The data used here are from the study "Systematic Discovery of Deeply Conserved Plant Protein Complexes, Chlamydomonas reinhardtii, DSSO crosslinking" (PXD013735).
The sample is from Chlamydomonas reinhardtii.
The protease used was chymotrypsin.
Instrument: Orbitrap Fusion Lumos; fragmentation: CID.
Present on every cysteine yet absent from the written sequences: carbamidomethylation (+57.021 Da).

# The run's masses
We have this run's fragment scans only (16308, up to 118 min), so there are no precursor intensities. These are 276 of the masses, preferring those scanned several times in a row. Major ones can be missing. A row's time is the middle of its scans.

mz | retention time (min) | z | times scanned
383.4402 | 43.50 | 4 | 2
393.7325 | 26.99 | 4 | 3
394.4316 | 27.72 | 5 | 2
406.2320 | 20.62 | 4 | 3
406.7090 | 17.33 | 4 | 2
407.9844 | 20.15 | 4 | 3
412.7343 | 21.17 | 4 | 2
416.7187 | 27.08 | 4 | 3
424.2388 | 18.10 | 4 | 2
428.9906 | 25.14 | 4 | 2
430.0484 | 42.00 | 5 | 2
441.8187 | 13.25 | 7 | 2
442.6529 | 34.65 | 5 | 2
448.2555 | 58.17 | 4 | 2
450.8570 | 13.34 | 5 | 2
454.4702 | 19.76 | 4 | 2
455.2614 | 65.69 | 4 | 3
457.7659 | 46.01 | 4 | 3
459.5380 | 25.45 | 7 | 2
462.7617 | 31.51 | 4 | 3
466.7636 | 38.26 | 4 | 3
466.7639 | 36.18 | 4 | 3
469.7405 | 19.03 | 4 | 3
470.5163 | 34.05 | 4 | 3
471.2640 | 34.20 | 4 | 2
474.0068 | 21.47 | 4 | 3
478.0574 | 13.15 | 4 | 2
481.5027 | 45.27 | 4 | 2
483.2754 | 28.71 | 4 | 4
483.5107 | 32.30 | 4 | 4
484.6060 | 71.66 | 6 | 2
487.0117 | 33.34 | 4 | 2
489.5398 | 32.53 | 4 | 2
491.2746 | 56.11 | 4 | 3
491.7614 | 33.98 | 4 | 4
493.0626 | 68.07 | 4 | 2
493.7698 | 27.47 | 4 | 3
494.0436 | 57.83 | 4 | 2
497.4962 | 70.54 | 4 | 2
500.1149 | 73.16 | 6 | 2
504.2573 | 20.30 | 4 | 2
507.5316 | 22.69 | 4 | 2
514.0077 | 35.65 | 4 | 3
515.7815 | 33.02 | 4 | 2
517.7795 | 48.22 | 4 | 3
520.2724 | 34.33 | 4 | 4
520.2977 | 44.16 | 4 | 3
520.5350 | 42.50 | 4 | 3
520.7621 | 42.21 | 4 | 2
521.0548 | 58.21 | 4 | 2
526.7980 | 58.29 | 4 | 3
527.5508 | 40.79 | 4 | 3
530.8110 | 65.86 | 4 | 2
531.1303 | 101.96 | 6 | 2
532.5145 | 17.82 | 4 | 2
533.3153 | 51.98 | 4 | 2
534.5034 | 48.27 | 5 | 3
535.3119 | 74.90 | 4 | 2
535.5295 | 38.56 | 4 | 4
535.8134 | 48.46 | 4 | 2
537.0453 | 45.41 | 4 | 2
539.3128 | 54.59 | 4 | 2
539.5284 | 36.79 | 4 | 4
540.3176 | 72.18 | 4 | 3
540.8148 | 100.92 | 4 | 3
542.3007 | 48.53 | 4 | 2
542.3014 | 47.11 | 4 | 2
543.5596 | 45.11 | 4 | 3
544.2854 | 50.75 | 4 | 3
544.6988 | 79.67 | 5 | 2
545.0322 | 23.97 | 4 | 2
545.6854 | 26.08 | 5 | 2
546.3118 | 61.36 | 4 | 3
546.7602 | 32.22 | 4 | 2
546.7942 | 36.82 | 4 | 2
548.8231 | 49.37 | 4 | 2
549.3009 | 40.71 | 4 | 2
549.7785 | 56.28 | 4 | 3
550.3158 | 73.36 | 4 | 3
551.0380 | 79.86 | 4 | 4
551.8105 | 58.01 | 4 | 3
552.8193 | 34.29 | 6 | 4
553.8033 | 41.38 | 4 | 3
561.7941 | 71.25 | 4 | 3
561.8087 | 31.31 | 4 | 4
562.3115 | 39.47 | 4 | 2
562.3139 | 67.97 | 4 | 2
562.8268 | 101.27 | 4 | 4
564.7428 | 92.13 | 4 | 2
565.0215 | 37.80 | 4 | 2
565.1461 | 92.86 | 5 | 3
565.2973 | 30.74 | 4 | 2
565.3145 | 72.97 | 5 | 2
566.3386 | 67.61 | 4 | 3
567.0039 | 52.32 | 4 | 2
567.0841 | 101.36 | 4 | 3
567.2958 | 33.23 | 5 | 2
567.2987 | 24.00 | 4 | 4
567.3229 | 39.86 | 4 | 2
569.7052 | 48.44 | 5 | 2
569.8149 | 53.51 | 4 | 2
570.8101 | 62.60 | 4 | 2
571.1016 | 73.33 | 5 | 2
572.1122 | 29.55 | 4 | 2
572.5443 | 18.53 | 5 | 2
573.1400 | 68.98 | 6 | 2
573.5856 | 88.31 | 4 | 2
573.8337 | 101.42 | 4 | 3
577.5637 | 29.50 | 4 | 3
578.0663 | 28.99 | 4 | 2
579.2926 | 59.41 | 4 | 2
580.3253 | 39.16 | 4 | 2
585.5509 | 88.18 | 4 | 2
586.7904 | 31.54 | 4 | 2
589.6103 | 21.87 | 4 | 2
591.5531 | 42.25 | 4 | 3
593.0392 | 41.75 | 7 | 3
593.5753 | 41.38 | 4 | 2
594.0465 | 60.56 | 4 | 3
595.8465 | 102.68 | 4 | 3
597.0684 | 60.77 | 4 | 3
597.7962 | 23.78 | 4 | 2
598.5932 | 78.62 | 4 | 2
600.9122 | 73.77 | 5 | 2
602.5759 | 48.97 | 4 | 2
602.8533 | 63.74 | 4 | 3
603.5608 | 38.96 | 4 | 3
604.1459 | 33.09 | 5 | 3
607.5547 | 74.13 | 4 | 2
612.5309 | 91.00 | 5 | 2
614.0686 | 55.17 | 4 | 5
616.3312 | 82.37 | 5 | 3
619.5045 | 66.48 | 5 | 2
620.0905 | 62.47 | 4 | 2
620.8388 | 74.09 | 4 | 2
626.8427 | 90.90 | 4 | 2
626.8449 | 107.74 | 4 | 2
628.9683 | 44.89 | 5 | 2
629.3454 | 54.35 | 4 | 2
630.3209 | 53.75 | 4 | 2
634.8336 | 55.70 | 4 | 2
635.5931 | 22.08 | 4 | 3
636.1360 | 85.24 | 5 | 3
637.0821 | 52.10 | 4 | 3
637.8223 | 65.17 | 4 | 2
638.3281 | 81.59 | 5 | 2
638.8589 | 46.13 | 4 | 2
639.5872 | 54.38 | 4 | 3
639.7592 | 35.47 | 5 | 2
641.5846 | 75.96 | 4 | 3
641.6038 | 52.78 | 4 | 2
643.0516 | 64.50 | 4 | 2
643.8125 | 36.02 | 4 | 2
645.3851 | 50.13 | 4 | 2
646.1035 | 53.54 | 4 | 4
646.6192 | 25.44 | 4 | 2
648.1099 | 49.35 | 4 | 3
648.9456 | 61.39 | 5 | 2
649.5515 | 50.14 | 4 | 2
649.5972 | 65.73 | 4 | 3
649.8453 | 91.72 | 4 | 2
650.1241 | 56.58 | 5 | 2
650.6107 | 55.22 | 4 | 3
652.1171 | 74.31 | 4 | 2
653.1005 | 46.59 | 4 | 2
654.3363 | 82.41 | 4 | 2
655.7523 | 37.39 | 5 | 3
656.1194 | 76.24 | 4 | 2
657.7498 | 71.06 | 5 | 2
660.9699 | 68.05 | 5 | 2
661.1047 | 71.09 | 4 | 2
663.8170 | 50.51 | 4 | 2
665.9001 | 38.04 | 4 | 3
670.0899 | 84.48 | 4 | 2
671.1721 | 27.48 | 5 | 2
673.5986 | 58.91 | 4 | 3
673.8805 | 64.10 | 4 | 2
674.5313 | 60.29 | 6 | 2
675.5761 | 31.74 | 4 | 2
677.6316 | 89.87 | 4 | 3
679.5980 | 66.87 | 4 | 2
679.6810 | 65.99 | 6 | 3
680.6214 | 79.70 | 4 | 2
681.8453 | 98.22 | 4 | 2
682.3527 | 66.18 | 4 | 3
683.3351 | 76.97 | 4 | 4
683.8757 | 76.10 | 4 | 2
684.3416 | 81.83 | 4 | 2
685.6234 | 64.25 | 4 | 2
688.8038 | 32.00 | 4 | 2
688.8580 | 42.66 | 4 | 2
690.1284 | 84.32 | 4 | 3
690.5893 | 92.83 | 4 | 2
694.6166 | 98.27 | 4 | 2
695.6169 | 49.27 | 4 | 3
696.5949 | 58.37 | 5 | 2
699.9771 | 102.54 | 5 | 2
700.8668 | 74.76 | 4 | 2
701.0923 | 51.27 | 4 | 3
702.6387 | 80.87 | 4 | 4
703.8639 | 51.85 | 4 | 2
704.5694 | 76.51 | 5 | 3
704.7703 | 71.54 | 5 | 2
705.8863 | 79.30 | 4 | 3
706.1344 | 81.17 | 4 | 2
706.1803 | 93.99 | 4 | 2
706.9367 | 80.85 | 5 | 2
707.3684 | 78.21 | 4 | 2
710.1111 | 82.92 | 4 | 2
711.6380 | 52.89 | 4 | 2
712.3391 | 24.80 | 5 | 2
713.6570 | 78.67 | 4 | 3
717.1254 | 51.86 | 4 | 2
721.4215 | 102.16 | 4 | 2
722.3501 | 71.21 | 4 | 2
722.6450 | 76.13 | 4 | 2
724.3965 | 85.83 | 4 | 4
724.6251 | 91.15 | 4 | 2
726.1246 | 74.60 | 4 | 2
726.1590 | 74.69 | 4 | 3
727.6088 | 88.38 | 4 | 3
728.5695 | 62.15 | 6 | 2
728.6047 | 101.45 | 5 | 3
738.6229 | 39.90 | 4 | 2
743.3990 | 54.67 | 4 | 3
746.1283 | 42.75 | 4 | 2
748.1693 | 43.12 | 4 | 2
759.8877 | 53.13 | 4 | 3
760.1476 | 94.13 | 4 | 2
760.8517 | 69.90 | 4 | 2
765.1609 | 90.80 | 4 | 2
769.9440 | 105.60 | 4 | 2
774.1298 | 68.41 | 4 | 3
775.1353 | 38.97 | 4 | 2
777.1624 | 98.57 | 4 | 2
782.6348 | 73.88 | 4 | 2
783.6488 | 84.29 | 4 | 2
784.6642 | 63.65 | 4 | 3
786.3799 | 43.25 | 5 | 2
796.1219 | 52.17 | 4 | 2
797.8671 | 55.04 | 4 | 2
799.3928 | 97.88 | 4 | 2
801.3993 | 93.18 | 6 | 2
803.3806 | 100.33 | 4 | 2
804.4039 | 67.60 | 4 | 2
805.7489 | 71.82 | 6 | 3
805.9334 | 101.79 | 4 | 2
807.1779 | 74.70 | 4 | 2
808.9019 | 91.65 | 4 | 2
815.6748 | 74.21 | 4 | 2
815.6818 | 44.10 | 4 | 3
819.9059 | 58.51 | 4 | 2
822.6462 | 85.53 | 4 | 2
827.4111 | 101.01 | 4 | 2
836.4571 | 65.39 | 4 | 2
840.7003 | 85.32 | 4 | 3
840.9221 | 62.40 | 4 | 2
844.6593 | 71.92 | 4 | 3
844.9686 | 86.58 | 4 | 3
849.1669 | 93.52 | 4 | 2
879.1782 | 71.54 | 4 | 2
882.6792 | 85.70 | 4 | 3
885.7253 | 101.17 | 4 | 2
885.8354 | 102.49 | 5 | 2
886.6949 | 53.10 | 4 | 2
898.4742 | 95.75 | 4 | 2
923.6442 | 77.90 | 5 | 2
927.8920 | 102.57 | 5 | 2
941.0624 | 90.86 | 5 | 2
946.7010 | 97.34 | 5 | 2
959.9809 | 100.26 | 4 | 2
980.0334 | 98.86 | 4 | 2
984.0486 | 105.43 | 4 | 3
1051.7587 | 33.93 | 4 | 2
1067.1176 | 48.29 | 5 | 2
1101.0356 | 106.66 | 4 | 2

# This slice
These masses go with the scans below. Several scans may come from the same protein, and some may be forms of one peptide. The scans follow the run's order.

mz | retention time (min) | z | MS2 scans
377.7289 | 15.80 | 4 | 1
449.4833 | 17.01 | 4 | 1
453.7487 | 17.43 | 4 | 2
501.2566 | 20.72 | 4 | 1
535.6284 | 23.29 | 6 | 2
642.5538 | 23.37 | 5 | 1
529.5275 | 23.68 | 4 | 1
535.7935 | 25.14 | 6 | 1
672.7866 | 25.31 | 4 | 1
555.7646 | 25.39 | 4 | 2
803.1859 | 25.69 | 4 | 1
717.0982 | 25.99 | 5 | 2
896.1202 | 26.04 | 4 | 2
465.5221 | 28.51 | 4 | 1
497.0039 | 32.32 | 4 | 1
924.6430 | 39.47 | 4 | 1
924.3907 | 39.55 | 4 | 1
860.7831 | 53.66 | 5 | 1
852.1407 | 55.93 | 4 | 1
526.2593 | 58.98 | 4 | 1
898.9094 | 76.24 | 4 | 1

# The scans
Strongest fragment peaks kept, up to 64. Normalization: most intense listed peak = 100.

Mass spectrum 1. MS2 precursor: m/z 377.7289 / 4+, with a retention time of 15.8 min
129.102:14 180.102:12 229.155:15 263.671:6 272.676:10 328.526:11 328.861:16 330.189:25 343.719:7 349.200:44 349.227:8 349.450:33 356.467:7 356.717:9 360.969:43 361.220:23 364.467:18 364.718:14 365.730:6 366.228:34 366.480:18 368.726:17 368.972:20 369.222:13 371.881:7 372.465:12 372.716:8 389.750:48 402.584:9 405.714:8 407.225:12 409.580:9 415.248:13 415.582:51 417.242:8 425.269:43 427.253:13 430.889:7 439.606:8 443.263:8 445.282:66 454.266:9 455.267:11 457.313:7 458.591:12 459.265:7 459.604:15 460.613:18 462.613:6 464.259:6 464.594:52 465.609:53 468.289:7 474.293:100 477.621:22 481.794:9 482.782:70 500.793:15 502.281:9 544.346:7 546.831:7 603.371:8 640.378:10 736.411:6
Possible peptides:
1) SSKLKDAPRPAKPL - 99%
From: Phytoene dehydrogenase (PDS, Q6J213)
Peak annotations: 229.155 [y(2)] | 263.671 [b(5)-H2O++] | 272.676 [b(5)++] | 328.526 [b(9)+++] | 330.189 [b(6)++] | 389.750 [y(7)++] | 402.584 [y(11)+++] | 425.269 [y(8)++] | 427.253 [b(12)+++] | 445.282 [y(12)+++] | 457.313 [internal SKLK] | 459.604 [b(13)+++] | 474.293 [y(13)+++] | 482.782 [y(9)++] | 544.346 [b(5)] | 546.831 [y(10)++] | 603.371 [y(11)++] | 640.378 [b(12)++]

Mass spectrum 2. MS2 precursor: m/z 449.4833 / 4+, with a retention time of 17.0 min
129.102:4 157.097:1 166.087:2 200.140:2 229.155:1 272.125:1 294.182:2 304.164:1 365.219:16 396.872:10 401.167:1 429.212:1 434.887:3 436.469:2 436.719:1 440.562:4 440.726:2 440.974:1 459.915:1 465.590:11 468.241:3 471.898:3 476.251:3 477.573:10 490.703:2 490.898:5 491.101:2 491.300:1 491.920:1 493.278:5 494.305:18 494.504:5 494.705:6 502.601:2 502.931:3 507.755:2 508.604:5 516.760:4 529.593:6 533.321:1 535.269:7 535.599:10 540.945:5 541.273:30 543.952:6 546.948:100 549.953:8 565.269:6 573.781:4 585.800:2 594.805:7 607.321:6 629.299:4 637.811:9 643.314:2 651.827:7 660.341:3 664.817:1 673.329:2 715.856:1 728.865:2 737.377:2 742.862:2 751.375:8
Possible peptides:
1) GVDEKKRYPDNQAKF - 99%
From: Photosystem I reaction center subunit VI, chloroplastic (PSAH, P13352)
Peak annotations: 129.102 [a(2)] | 157.097 [b(2)] | 166.087 [y(1)] | 200.140 [internal AK] | 272.125 [b(3)] | 294.182 [y(2)] | 304.164 [y(5)++] | 365.219 [y(3)] | 396.872 [b(10)+++] | 401.167 [b(4)] | 434.887 [b(11)+++] | 465.590 [y(11)+++] | 476.251 [y(4)-NH3] | 477.573 [b(12)+++] | 493.278 [y(4)] | 508.604 [y(12)+++] | 543.952 [b(14)+++] | 546.948 [y(13)+++] | 585.800 [b(10)-H2O++] | 594.805 [b(10)++] | 607.321 [y(5)] | 643.314 [b(11)-NH3++] | 651.827 [b(11)++] | 715.856 [b(12)++] | 742.862 [b(13)-NH3++] | 751.375 [b(13)++]

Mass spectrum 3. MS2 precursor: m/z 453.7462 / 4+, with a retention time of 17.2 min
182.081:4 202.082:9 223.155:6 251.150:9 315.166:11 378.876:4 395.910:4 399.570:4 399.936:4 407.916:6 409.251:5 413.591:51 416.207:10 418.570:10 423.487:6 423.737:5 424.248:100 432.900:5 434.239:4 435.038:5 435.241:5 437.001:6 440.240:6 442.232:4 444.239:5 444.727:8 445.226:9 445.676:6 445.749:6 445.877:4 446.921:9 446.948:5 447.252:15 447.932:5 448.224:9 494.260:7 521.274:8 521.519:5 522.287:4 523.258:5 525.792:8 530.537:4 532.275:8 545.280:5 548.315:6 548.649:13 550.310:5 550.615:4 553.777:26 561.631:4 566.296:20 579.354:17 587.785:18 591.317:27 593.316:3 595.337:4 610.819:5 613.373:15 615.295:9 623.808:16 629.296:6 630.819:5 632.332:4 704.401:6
Possible peptides:
1) HLLGQEGPKTKEPSKY - 90%
From: Coatomer subunit gamma (CHLRE_06g310750v5, A0A2K3DRN1)
Peak annotations: 182.081 [y(1)] | 223.155 [a(2)] | 251.150 [b(2)] | 378.876 [y(10)+++] | 440.240 [b(12)+++] | 494.260 [y(4)] | 521.274 [y(14)+++] | 522.287 [b(10)-H2O++] | 595.337 [b(11)++] | 632.332 [y(11)++]

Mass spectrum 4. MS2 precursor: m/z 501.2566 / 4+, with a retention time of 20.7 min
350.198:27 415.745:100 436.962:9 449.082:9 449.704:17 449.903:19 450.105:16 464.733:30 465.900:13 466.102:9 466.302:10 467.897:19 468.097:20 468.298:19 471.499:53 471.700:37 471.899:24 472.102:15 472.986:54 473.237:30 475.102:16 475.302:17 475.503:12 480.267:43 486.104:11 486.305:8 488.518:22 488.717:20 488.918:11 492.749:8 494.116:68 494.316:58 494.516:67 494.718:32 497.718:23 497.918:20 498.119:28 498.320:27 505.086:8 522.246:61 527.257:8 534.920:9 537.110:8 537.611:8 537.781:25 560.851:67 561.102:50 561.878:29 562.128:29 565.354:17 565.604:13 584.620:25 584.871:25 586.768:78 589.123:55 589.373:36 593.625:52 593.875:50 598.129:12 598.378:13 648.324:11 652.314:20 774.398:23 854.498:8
Possible peptides:
1) RRALSDNDDEVRDRATL - 90%
From: Coatomer subunit gamma (CHLRE_06g310750v5, A0A2K3DRN1)
Peak annotations: 350.198 [b(6)++] | 415.745 [y(7)++] | 464.733 [b(8)++] | 480.267 [y(8)++] | 522.246 [b(9)++] | 537.781 [y(9)++] | 586.768 [b(10)++] | 652.314 [y(11)++]

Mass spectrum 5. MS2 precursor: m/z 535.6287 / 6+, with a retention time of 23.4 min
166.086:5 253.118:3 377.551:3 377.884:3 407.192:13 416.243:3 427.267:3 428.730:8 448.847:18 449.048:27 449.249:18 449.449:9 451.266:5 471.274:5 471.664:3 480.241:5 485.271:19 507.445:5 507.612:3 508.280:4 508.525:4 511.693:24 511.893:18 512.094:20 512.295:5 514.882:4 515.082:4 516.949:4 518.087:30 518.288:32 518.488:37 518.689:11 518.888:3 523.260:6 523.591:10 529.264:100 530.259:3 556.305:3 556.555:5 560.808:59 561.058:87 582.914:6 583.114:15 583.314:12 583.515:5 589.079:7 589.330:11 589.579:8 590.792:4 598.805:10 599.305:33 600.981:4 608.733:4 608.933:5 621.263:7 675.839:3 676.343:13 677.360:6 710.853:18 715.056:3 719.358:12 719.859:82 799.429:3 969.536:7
Possible peptides:
1) GLKGAKDADLPITKGPQTTGENGKGGSVRSRL - 90%
From: Photosystem I reaction center subunit VI, chloroplastic (PSAH, P13352)
Peak annotations: 377.551 [y(11)+++] | 377.884 [y(11)+++ isotope] | 416.243 [y(8)++] | 427.267 [b(5)] | 428.730 [b(9)++] | 485.271 [b(10)++] | 600.981 [y(18)+++] | 677.360 [y(20)+++] | 715.056 [y(21)+++] | 969.536 [b(10)]

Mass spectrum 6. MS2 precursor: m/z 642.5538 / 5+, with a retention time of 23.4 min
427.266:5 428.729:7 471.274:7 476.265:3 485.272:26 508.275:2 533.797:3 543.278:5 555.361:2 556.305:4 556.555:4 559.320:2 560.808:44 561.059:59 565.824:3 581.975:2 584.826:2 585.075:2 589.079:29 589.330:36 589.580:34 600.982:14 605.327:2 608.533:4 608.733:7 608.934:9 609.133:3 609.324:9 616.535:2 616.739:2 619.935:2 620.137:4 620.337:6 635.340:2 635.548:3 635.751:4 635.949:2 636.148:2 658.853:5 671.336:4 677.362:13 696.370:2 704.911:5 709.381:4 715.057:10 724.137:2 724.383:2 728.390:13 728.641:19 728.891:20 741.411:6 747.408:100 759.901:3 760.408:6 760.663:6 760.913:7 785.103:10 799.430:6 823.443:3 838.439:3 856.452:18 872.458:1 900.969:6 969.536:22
The same neutral mass as scan 5, at another charge and at about the same time. The peaks in common include scan 5's b(5), b(9)++, b(10), b(10)++, y(18)+++, y(20)+++ and y(21)+++.
Possible peptides:
1) GLKGAKDADLPITKGPQTTGENGKGGSVRSRL - 90%
From: Photosystem I reaction center subunit VI, chloroplastic (PSAH, P13352)
Peak annotations: 427.266 [b(5)] | 428.729 [b(9)++] | 476.265 [b(10)-H2O++] | 485.272 [b(10)++] | 533.797 [b(11)++] | 555.361 [b(6)] | 565.824 [y(11)++] | 581.975 [y(17)+++] | 600.982 [y(18)+++] | 608.533 [y(30)^5] | 608.733 [y(30)^5 isotope] | 608.934 [y(30)^5 2nd isotope] | 609.133 [y(30)^5 3rd isotope] | 658.853 [y(13)++] | 677.362 [y(20)+++] | 704.911 [b(14)++] | 709.381 [y(14)++] | 715.057 [y(21)+++] | 747.408 [y(22)+++] | 759.901 [y(15)++] | 785.103 [y(23)+++] | 823.443 [y(24)+++] | 838.439 [b(9)-H2O] | 856.452 [b(9)] | 872.458 [y(17)++] | 900.969 [y(18)++] | 969.536 [b(10)]

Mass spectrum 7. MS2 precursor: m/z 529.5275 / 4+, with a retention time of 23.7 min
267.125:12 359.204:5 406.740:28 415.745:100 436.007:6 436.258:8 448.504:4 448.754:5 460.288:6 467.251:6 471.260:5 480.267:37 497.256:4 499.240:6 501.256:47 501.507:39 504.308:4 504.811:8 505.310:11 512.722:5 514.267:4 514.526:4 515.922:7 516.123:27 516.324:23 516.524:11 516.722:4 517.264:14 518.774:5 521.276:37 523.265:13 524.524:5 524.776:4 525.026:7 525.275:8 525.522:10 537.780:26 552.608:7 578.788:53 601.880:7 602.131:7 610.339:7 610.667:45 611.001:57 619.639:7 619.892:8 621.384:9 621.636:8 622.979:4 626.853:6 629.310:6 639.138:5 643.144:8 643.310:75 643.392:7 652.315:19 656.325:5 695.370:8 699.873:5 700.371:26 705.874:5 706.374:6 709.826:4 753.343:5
Relative to scan 4, the neutral mass is about 113.08 Da heavier. The peaks in common include that scan's y(7)++, y(8)++, y(9)++ and y(11)++. Shifted by that mass, divided by the ion's charge: that scan's b(6)++ to 406.740 (b(7)++ here), b(8)++ to 521.276 (b(9)++ here), b(9)++ to 578.788 (b(10)++ here), b(10)++ to 643.310 (b(11)++ here).
Possible peptides:
1) LRRALSDNDDEVRDRATL - 90%
From: Coatomer subunit gamma (CHLRE_06g310750v5, A0A2K3DRN1)
Peak annotations: 406.740 [b(7)++] | 415.745 [y(7)++] | 460.288 [y(4)] | 471.260 [y(8)-H2O++] | 480.267 [y(8)++] | 501.256 [y(17)++++] | 501.507 [y(17)++++ isotope] | 514.267 [b(13)+++] | 521.276 [b(9)++] | 525.026 [precursor-H2O++++] | 525.275 [precursor-NH3++++] | 525.522 [precursor-NH3++++ isotope] | 537.780 [y(9)++] | 552.608 [b(14)+++] | 578.788 [b(10)++] | 643.310 [b(11)++] | 652.315 [y(11)++] | 709.826 [y(12)++] | 753.343 [y(13)++]

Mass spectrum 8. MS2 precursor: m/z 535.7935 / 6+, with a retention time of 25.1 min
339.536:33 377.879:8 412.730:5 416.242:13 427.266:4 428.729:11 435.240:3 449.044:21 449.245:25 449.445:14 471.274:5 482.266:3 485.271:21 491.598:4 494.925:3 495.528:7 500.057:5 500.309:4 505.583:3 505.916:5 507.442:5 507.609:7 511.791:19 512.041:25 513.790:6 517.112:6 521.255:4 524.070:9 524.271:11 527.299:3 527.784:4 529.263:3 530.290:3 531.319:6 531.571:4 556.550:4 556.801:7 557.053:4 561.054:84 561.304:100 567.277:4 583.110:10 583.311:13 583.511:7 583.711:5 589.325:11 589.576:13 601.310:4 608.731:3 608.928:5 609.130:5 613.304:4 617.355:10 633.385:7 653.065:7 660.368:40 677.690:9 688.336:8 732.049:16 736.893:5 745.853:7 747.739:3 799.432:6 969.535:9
Against scan 6, the neutral mass is about 0.98 Da heavier. The peaks in common include scan 6's b(5), b(9)++, b(10) and b(10)++. Shifted by that mass, divided by the ion's charge: scan 6's y(18)+++ to 601.310, y(20)+++ to 677.690, y(22)+++ to 747.739.
Possible peptides:
1) GLKGAKDADLPITKGPQTTGEN(deam)GKGGSVRSRL - 60%
From: Photosystem I reaction center subunit VI, chloroplastic (PSAH, P13352), if the peptide is right
Peak annotations: 339.536 [y(10)+++] | 377.879 [y(11)+++] | 416.242 [y(8)++] | 427.266 [b(5)] | 428.729 [b(9)++] | 485.271 [b(10)++] | 507.442 [y(30)^6] | 507.609 [y(30)^6 isotope] | 601.310 [y(18)+++] | 677.690 [y(20)+++] | 732.049 [b(22)+++] | 747.739 [y(22)+++] | 969.535 [b(10)]

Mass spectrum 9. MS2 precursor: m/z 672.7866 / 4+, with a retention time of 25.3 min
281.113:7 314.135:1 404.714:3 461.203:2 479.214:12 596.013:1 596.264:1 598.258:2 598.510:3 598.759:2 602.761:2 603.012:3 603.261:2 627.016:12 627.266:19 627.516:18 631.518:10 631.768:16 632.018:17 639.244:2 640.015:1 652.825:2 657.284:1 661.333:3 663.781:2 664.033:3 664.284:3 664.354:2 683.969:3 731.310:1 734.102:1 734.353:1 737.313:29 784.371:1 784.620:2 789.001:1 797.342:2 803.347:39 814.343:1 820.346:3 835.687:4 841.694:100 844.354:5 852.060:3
Possible peptides:
1) ASAPRTEDCVGCKRCETACPTDF - 60%
From: Photosystem I iron-sulfur center (psaC, Q00914), if the peptide is right
Peak annotations: 281.113 [y(2)] | 314.135 [internal PTD] | 461.203 [y(4)-H2O] | 479.214 [y(4)] | 639.244 [y(5)] | 683.969 [b(18)+++] | 737.313 [b(19)+++] | 803.347 [b(21)+++] | 820.346 [y(20)+++] | 841.694 [b(22)+++]

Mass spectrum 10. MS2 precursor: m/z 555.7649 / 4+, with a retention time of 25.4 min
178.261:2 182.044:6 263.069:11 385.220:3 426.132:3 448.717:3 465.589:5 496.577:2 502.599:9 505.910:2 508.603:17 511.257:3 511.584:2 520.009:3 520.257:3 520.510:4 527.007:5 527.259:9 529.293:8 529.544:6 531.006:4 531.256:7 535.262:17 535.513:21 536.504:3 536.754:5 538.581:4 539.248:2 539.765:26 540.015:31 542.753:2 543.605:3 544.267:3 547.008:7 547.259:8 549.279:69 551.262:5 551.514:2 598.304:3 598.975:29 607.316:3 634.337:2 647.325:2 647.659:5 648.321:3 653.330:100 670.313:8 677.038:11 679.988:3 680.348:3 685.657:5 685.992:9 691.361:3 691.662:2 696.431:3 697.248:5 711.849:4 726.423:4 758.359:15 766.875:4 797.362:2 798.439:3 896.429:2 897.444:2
Compared with scan 2, the neutral mass is about 425.13 Da heavier. Shared peaks include that scan's y(5), y(11)+++ and y(12)+++. Moved by the same mass, divided by the ion's charge: that scan's b(3) to 697.248 (b(6) here), b(10)+++ to 538.581 (b(13)+++ here), b(14)+++ to 685.657 (b(17)+++ here).
Possible peptides:
1) DM(ox)YGVDEKKRYPDNQAKF - 90%
From: Photosystem I reaction center subunit VI, chloroplastic (PSAH, P13352)
Peak annotations: 263.069 [b(2)] | 426.132 [b(3)] | 465.589 [y(11)+++] | 508.603 [y(12)+++] | 527.007 [y(17)++++] | 527.259 [y(17)++++ isotope] | 538.581 [b(13)+++] | 539.765 [precursor-CH4SO++++] | 540.015 [precursor-CH4SO++++ isotope] | 551.262 [precursor-H2O++++] | 551.514 [precursor-H2O++++ isotope] | 598.975 [y(15)+++] | 607.316 [y(5)] | 653.330 [y(16)+++] | 685.657 [b(17)+++] | 685.992 [b(17)+++ isotope] | 697.248 [b(6)]

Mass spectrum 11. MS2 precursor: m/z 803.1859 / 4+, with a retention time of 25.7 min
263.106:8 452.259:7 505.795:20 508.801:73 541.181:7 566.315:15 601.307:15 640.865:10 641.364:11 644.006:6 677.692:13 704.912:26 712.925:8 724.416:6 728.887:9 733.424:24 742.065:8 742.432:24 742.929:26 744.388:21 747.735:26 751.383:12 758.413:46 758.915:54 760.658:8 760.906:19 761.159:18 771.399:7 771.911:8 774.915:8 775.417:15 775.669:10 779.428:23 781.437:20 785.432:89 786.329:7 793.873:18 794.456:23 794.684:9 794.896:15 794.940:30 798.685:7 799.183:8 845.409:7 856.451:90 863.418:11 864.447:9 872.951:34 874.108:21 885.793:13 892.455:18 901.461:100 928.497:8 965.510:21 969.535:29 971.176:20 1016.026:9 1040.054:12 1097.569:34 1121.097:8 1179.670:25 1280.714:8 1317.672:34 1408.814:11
Relative to scan 6, this peptide measures about 0.98 Da heavier. Recurring here: scan 6's b(9), b(10) and b(14)++. Shifted by that mass, divided by the ion's charge: scan 6's y(11)++ to 566.315, y(17)++ to 872.951, y(18)++ to 901.461, y(18)+++ to 601.307, y(20)+++ to 677.692.
Possible peptides:
1) GLKGAKDADLPITKGPQTTGEN(deam)GKGGSVRSRL - 90%
From: Photosystem I reaction center subunit VI, chloroplastic (PSAH, P13352)
Peak annotations: 508.801 [y(10)++] | 566.315 [y(11)++] | 601.307 [y(18)+++] | 640.865 [b(13)++] | 641.364 [b(13)++ isotope] | 644.006 [y(19)+++] | 677.692 [y(20)+++] | 704.912 [b(14)++] | 724.416 [b(15)-H2O++] | 733.424 [b(15)++] | 747.735 [y(22)+++] | 751.383 [y(15)-H2O++] | 760.658 [y(30)++++] | 760.906 [y(30)++++ isotope] | 761.159 [y(30)++++ 2nd isotope] | 785.432 [y(23)+++] | 798.685 [precursor-H2O++++] | 856.451 [b(9)] | 864.447 [y(17)-NH3++] | 872.951 [y(17)++] | 885.793 [y(26)+++] | 892.455 [y(18)-H2O++] | 901.461 [y(18)++] | 928.497 [y(27)+++] | 965.510 [y(19)++] | 969.535 [b(10)] | 971.176 [y(29)+++] | 1016.026 [y(20)++] | 1040.054 [b(21)++] | 1097.569 [b(22)++] | 1121.097 [y(22)++] | 1179.670 [b(12)] | 1280.714 [b(13)] | 1317.672 [y(13)] | 1408.814 [b(14)]

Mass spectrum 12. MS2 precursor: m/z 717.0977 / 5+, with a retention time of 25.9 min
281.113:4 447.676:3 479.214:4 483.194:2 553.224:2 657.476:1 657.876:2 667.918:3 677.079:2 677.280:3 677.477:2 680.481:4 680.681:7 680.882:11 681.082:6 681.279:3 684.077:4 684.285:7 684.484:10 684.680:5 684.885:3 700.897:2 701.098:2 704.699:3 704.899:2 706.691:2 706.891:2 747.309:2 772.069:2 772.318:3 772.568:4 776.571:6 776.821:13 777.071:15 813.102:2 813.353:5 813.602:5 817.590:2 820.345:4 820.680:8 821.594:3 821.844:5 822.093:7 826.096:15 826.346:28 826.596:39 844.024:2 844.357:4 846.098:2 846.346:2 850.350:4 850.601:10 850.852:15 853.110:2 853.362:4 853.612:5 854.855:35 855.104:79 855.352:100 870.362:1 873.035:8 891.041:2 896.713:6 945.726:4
Possible peptides:
1) DGCKASQM(ox)ASAPRTEDCVGCKRCETACPTDF - 90%
From: Photosystem I iron-sulfur center (psaC, Q00914)
Peak annotations: 281.113 [y(2)] | 447.676 [b(8)++] | 479.214 [y(4)] | 483.194 [b(9)++] | 553.224 [b(11)-H2O++] | 684.285 [y(11)-NH3++] | 747.309 [b(7)] | 820.345 [y(20)+++] | 820.680 [y(20)+++ isotope] | 844.024 [y(21)+++] | 844.357 [y(21)+++ isotope] | 873.035 [y(22)+++] | 896.713 [y(23)+++] | 945.726 [y(24)+++]

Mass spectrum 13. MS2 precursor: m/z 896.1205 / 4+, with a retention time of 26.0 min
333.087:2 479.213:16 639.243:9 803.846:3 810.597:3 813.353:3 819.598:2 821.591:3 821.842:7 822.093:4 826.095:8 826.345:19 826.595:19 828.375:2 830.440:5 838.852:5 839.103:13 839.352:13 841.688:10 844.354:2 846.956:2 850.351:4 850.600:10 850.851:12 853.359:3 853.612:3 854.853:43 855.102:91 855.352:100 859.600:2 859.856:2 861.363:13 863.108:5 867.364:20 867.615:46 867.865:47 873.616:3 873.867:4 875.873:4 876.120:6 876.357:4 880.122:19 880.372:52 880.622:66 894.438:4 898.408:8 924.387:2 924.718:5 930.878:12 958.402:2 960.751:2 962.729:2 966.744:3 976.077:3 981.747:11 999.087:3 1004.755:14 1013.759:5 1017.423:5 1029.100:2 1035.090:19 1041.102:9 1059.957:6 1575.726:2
Possible peptides:
1) DGCKASQM(ox)ASAPRTEDCVGCKRCETACPTDF - 90%
From: Photosystem I iron-sulfur center (psaC, Q00914)
Peak annotations: 333.087 [b(3)] | 479.213 [y(4)] | 639.243 [y(5)] | 803.846 [b(15)++] | 861.363 [b(16)++] | 867.364 [y(30)++++] | 867.615 [y(30)++++ isotope] | 867.865 [y(30)++++ 2nd isotope] | 880.122 [precursor-CH4SO++++] | 880.372 [precursor-CH4SO++++ isotope] | 880.622 [precursor-CH4SO++++ 2nd isotope] | 924.387 [b(24)+++] | 924.718 [b(24)+++ isotope] | 930.878 [y(15)++] | 981.747 [b(26)+++] | 1017.423 [y(26)+++] | 1035.090 [b(27)+++] | 1041.102 [y(27)+++]

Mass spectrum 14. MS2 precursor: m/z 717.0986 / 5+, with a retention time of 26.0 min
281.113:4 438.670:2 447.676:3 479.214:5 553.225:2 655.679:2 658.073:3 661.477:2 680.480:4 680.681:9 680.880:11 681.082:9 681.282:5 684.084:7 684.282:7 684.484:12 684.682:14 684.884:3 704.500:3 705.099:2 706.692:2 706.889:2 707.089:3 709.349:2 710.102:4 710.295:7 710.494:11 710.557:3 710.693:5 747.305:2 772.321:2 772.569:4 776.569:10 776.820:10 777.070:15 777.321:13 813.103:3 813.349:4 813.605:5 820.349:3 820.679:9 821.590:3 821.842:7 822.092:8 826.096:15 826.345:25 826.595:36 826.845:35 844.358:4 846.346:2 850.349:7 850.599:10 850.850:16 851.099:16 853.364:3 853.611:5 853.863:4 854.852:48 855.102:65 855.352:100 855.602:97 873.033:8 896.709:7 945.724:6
The same precursor as scan 12 and at about the same time. The peaks in common include scan 12's b(7), b(8)++, y(2), y(4), y(20)+++, y(22)+++, y(23)+++ and y(24)+++.
Possible peptides:
1) DGCKASQM(ox)ASAPRTEDCVGCKRCETACPTDF - 90%
From: Photosystem I iron-sulfur center (psaC, Q00914)
Peak annotations: 281.113 [y(2)] | 438.670 [b(8)-H2O++] | 447.676 [b(8)++] | 479.214 [y(4)] | 553.225 [b(11)-H2O++] | 684.282 [y(11)-NH3++] | 710.295 [y(6)] | 747.305 [b(7)] | 820.349 [y(20)+++] | 820.679 [y(20)+++ isotope] | 850.850 [y(14)++] | 873.033 [y(22)+++] | 896.709 [y(23)+++] | 945.724 [y(24)+++]

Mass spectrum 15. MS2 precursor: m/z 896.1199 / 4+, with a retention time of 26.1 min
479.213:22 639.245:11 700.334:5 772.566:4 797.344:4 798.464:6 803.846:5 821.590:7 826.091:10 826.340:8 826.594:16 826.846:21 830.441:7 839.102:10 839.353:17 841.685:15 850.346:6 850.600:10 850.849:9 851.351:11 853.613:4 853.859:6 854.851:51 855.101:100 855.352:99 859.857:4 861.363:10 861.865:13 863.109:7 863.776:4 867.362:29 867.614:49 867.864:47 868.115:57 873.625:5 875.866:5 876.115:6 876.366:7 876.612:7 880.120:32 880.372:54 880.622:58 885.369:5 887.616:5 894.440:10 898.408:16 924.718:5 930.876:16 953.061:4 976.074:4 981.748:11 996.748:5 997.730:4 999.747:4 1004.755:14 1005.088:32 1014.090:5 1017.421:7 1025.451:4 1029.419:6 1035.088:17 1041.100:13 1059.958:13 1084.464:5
Same precursor as scan 13 and at about the same time. The peaks in common include that scan's b(26)+++, b(27)+++, y(4), y(5), y(15)++, y(26)+++, y(27)+++ and y(30)++++.
Possible peptides:
1) DGCKASQM(ox)ASAPRTEDCVGCKRCETACPTDF - 60%
From: Photosystem I iron-sulfur center (psaC, Q00914), if the peptide is right
Peak annotations: 479.213 [y(4)] | 639.245 [y(5)] | 803.846 [b(15)++] | 861.363 [b(16)++] | 861.865 [b(16)++ isotope] | 867.362 [y(30)++++] | 867.614 [y(30)++++ isotope] | 867.864 [y(30)++++ 2nd isotope] | 868.115 [y(30)++++ 3rd isotope] | 880.120 [precursor-CH4SO++++] | 880.372 [precursor-CH4SO++++ isotope] | 880.622 [precursor-CH4SO++++ 2nd isotope] | 930.876 [y(15)++] | 981.748 [b(26)+++] | 1017.421 [y(26)+++] | 1035.088 [b(27)+++] | 1041.100 [y(27)+++]

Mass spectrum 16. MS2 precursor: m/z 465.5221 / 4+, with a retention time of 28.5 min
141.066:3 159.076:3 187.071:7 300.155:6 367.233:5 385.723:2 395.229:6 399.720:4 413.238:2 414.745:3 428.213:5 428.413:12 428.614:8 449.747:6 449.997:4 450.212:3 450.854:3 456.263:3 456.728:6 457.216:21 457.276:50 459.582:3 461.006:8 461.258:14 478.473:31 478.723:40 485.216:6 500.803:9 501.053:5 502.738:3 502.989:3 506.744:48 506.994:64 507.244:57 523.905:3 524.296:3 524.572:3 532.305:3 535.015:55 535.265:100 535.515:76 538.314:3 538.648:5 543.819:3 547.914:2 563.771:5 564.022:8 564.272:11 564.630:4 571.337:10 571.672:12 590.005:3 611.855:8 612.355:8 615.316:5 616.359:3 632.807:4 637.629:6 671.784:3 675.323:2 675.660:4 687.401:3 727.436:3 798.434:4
Possible peptides: no confident match

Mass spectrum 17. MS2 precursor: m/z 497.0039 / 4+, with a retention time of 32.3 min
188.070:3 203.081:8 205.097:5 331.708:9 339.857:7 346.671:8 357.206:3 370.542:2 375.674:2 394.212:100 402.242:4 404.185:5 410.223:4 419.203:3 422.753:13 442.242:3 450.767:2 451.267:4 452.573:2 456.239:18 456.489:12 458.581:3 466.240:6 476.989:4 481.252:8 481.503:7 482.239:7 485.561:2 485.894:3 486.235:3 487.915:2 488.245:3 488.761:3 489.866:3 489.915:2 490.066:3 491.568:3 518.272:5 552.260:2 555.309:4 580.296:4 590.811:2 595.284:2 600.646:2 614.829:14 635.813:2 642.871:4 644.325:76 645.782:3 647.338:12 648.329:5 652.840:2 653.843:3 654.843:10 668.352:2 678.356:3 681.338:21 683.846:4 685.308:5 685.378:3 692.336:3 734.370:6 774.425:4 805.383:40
Possible peptides:
1) RDFVTADGRFKPEAGRY - 99%
From: Uncharacterized protein (CHLRE_03g154950v5, A8J7L6)
Peak annotations: 346.671 [y(6)++] | 394.212 [y(10)+++] | 419.203 [b(3)] | 466.240 [y(4)] | 489.915 [y(13)+++] | 518.272 [b(4)] | 590.811 [y(10)++] | 595.284 [y(5)] | 647.338 [b(11)++] | 648.329 [y(11)++] | 683.846 [y(12)++] | 692.336 [y(6)] | 734.370 [y(13)++] | 805.383 [b(7)]

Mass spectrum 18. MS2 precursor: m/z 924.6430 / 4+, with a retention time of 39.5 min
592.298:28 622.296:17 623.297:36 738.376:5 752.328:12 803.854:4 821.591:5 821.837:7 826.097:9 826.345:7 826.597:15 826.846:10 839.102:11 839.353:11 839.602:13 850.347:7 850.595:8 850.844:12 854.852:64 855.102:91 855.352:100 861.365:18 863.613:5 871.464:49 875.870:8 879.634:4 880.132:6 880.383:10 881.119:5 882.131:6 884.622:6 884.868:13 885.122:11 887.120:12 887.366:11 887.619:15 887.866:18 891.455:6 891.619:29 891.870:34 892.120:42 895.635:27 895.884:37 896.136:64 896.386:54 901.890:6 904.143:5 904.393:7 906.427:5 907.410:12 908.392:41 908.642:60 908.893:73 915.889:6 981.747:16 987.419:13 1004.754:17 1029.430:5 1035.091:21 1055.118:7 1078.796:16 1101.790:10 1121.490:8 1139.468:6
Possible peptides:
1) DGCKASQM(ox)ASAPRTEDCVGCKRCETACPTDFL with an M+1 precursor - 90%
From: Photosystem I iron-sulfur center (psaC, Q00914)
Peak annotations: 592.298 [y(5)] | 752.328 [y(6)] | 803.854 [b(15)++] | 861.365 [b(16)++] | 895.635 [y(31)++++] | 895.884 [y(31)++++ isotope] | 896.136 [y(31)++++ 2nd isotope] | 896.386 [y(31)++++ 3rd isotope] | 907.410 [y(15)++] | 908.392 [precursor-CH4SO++++] | 908.642 [precursor-CH4SO++++ isotope] | 908.893 [precursor-CH4SO++++ 2nd isotope] | 981.747 [b(26)+++] | 987.419 [y(16)++] | 1035.091 [b(27)+++] | 1055.118 [y(27)+++] | 1078.796 [y(28)+++] | 1121.490 [y(29)+++] | 1139.468 [b(30)+++]

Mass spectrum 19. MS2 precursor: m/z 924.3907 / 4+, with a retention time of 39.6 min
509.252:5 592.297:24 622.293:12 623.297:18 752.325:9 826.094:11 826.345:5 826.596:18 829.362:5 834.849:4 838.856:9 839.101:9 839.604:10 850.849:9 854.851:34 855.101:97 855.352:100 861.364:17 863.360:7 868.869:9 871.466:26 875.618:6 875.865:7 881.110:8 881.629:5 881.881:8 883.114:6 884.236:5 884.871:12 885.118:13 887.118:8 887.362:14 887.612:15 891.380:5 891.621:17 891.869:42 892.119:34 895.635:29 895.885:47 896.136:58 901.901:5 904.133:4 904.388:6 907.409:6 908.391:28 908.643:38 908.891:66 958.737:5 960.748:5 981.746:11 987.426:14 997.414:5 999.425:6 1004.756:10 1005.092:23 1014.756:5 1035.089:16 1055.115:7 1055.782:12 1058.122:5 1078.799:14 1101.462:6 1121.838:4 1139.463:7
Against scan 13, the neutral mass is about 113.08 Da heavier. Shared peaks include that scan's b(16)++, b(26)+++ and b(27)+++. Moved by the same mass, divided by the ion's charge: that scan's y(4) to 592.297 (y(5) here), y(5) to 752.325 (y(6) here), y(15)++ to 987.426 (y(16)++ here), y(26)+++ to 1055.115 (y(27)+++ here), y(27)+++ to 1078.799 (y(28)+++ here).
Possible peptides:
1) DGCKASQM(ox)ASAPRTEDCVGCKRCETACPTDFL - 90%
From: Photosystem I iron-sulfur center (psaC, Q00914)
Peak annotations: 592.297 [y(5)] | 752.325 [y(6)] | 829.362 [y(13)++] | 861.364 [b(16)++] | 895.635 [y(31)++++] | 895.885 [y(31)++++ isotope] | 896.136 [y(31)++++ 2nd isotope] | 907.409 [y(15)++] | 908.391 [precursor-CH4SO++++] | 908.643 [precursor-CH4SO++++ isotope] | 908.891 [precursor-CH4SO++++ 2nd isotope] | 981.746 [b(26)+++] | 987.426 [y(16)++] | 1035.089 [b(27)+++] | 1055.115 [y(27)+++] | 1078.799 [y(28)+++] | 1139.463 [b(30)+++]

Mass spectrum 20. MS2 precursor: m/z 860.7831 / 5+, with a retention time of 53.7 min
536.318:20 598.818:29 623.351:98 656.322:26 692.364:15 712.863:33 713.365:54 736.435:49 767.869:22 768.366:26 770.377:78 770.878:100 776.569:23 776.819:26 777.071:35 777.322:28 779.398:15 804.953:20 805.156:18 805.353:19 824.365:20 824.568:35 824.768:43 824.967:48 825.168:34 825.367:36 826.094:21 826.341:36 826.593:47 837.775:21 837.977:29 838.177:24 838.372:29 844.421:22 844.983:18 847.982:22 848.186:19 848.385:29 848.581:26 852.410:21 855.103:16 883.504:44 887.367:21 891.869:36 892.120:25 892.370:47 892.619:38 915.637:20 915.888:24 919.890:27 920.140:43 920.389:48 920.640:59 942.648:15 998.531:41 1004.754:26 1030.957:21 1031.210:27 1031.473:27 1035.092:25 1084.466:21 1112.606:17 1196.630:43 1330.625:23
Possible peptides:
1) DGCKASQM(ox)ASAPRTEDCVGCKRCETACPTDFLSVRVY with an M+1 precursor - 60%
From: Photosystem I iron-sulfur center (psaC, Q00914), if the peptide is right
Peak annotations: 536.318 [y(4)] | 598.818 [y(10)++] | 623.351 [y(5)] | 736.435 [y(6)] | 883.504 [y(7)] | 998.531 [y(8)] | 1035.092 [b(27)+++] | 1196.630 [y(10)]

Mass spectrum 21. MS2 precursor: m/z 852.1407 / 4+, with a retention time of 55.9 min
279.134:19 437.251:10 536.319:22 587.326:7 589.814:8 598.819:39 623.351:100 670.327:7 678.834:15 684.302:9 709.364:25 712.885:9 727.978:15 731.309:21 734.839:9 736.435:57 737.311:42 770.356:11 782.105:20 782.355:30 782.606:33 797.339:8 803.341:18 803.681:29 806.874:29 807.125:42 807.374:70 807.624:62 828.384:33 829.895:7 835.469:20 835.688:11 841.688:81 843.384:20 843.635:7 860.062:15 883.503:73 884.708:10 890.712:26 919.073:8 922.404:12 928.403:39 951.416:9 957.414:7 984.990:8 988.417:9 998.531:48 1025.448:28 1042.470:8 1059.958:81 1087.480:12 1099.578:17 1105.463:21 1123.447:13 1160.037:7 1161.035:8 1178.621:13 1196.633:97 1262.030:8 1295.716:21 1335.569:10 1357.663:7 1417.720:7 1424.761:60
Possible peptides:
1) ASAPRTEDCVGCKRCETACPTDFLSVRVY - 90%
From: Photosystem I iron-sulfur center (psaC, Q00914)
Peak annotations: 437.251 [y(3)] | 536.319 [y(4)] | 589.814 [y(10)-H2O++] | 598.819 [y(10)++] | 623.351 [y(5)] | 670.327 [y(11)-NH3++] | 678.834 [y(11)++] | 736.435 [y(6)] | 737.311 [b(19)+++] | 803.341 [b(21)+++] | 803.681 [b(21)+++ isotope] | 828.384 [b(8)] | 841.688 [b(22)+++] | 860.062 [y(21)+++] | 883.503 [y(7)] | 890.712 [b(23)+++] | 928.403 [b(24)+++] | 957.414 [b(25)+++] | 988.417 [b(9)] | 998.531 [y(8)] | 1025.448 [b(18)++] | 1042.470 [b(27)+++] | 1087.480 [b(10)] | 1099.578 [y(9)] | 1105.463 [b(19)++] | 1160.037 [y(19)++] | 1178.621 [y(10)-H2O] | 1196.633 [y(10)] | 1262.030 [b(22)++] | 1335.569 [b(23)++]

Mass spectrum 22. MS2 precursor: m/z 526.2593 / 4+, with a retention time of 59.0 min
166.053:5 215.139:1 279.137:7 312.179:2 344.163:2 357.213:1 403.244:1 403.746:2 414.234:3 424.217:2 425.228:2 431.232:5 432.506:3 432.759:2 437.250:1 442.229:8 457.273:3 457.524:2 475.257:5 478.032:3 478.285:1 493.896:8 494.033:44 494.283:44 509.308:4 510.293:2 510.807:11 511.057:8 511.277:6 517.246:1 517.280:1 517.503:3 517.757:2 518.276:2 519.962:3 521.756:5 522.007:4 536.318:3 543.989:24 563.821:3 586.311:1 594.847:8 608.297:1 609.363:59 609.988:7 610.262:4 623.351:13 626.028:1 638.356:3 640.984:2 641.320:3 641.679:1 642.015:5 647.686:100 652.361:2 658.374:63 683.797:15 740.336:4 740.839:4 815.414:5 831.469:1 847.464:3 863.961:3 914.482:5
Relative to scan 21, the neutral mass is about 1303.53 Da lighter. Recurring here: scan 21's y(3), y(4) and y(5). Moved by the same mass, divided by the ion's charge: scan 21's b(22)++ to 610.262 (b(10)++ here), b(23)++ to 683.797 (b(11)++ here), b(24)+++ to 493.896 (b(12)+++ here).
Possible peptides:
1) KRCETACPTDFLSVRVY - 90%
From: Photosystem I iron-sulfur center (psaC, Q00914)
Peak annotations: 312.179 [y(5)++] | 437.250 [y(3)] | 493.896 [b(12)+++] | 521.756 [precursor-H2O++++] | 522.007 [precursor-NH3++++] | 536.318 [y(4)] | 610.262 [b(10)++] | 623.351 [y(5)] | 640.984 [b(16)+++] | 641.320 [b(16)+++ isotope] | 683.797 [b(11)++] | 740.336 [b(12)++] | 740.839 [b(12)++ isotope]

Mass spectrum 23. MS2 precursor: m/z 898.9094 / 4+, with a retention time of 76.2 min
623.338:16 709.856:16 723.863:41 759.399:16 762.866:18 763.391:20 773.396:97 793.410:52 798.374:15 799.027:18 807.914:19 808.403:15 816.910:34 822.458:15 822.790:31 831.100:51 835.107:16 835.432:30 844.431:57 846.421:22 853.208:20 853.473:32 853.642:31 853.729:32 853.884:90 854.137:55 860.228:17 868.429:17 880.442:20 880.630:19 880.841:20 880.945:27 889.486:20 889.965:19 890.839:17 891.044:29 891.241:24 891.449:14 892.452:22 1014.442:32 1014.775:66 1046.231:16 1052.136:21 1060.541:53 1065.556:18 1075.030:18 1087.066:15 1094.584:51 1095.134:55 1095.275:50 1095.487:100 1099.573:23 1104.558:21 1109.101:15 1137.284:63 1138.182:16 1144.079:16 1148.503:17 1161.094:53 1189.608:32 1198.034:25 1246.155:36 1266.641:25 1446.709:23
Possible peptides: no reliable match

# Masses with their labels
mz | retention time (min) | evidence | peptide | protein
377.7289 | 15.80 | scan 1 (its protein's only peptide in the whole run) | SSKLKDAPRPAKPL | PDS (rests on one peptide)
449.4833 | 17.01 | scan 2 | GVDEKKRYPDNQAKF | PSAH
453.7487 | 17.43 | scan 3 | HLLGQEGPKTKEPSKY | Coatomer subunit gamma (A0A2K3DRN1)
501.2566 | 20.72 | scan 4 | RRALSDNDDEVRDRATL | Coatomer subunit gamma (A0A2K3DRN1)
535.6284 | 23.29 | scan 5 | GLKGAKDADLPITKGPQTTGENGKGGSVRSRL | PSAH
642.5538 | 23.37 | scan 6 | GLKGAKDADLPITKGPQTTGENGKGGSVRSRL | PSAH
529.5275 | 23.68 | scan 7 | LRRALSDNDDEVRDRATL | Coatomer subunit gamma (A0A2K3DRN1)
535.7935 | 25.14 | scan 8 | GLKGAKDADLPITKGPQTTGEN(deam)GKGGSVRSRL (uncertain) | PSAH, if the peptide is right
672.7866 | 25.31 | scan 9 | ASAPRTEDCVGCKRCETACPTDF (uncertain) | psaC, if the peptide is right
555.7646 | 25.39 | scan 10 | DM(ox)YGVDEKKRYPDNQAKF | PSAH
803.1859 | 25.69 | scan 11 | GLKGAKDADLPITKGPQTTGEN(deam)GKGGSVRSRL | PSAH
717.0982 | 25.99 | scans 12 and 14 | DGCKASQM(ox)ASAPRTEDCVGCKRCETACPTDF | psaC
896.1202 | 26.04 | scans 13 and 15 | DGCKASQM(ox)ASAPRTEDCVGCKRCETACPTDF | psaC
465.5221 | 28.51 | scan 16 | unlabelled | -
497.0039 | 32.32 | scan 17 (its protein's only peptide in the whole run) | RDFVTADGRFKPEAGRY | Uncharacterized protein (A8J7L6) (rests on one peptide)
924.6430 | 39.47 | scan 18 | DGCKASQM(ox)ASAPRTEDCVGCKRCETACPTDFL with an M+1 precursor | psaC
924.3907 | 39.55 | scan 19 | DGCKASQM(ox)ASAPRTEDCVGCKRCETACPTDFL | psaC
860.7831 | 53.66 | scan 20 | DGCKASQM(ox)ASAPRTEDCVGCKRCETACPTDFLSVRVY with an M+1 precursor (uncertain) | psaC, if the peptide is right
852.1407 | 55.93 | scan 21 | ASAPRTEDCVGCKRCETACPTDFLSVRVY | psaC
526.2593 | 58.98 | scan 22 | KRCETACPTDFLSVRVY | psaC
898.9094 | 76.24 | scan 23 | unlabelled | -

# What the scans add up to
- Scans 2, 5, 6, 10 and 11: 3 peptides of Photosystem I reaction center subunit VI, chloroplastic (PSAH, P13352). These scans cover residues 52-69 and 99-130 of its 130 residues. Scan 8 may belong here too.
- Scans 3, 4 and 7: 3 peptides of Coatomer subunit gamma (CHLRE_06g310750v5, A0A2K3DRN1). These scans cover residues 472-487 and 528-545 of its 899 residues.
- Scans 12, 13, 14, 18, 19, 21 and 22: 4 peptides of Photosystem I iron-sulfur center (psaC, Q00914). These scans cover residues 32-68 of its 81 residues. Scans 9, 15 and 20 may belong here too.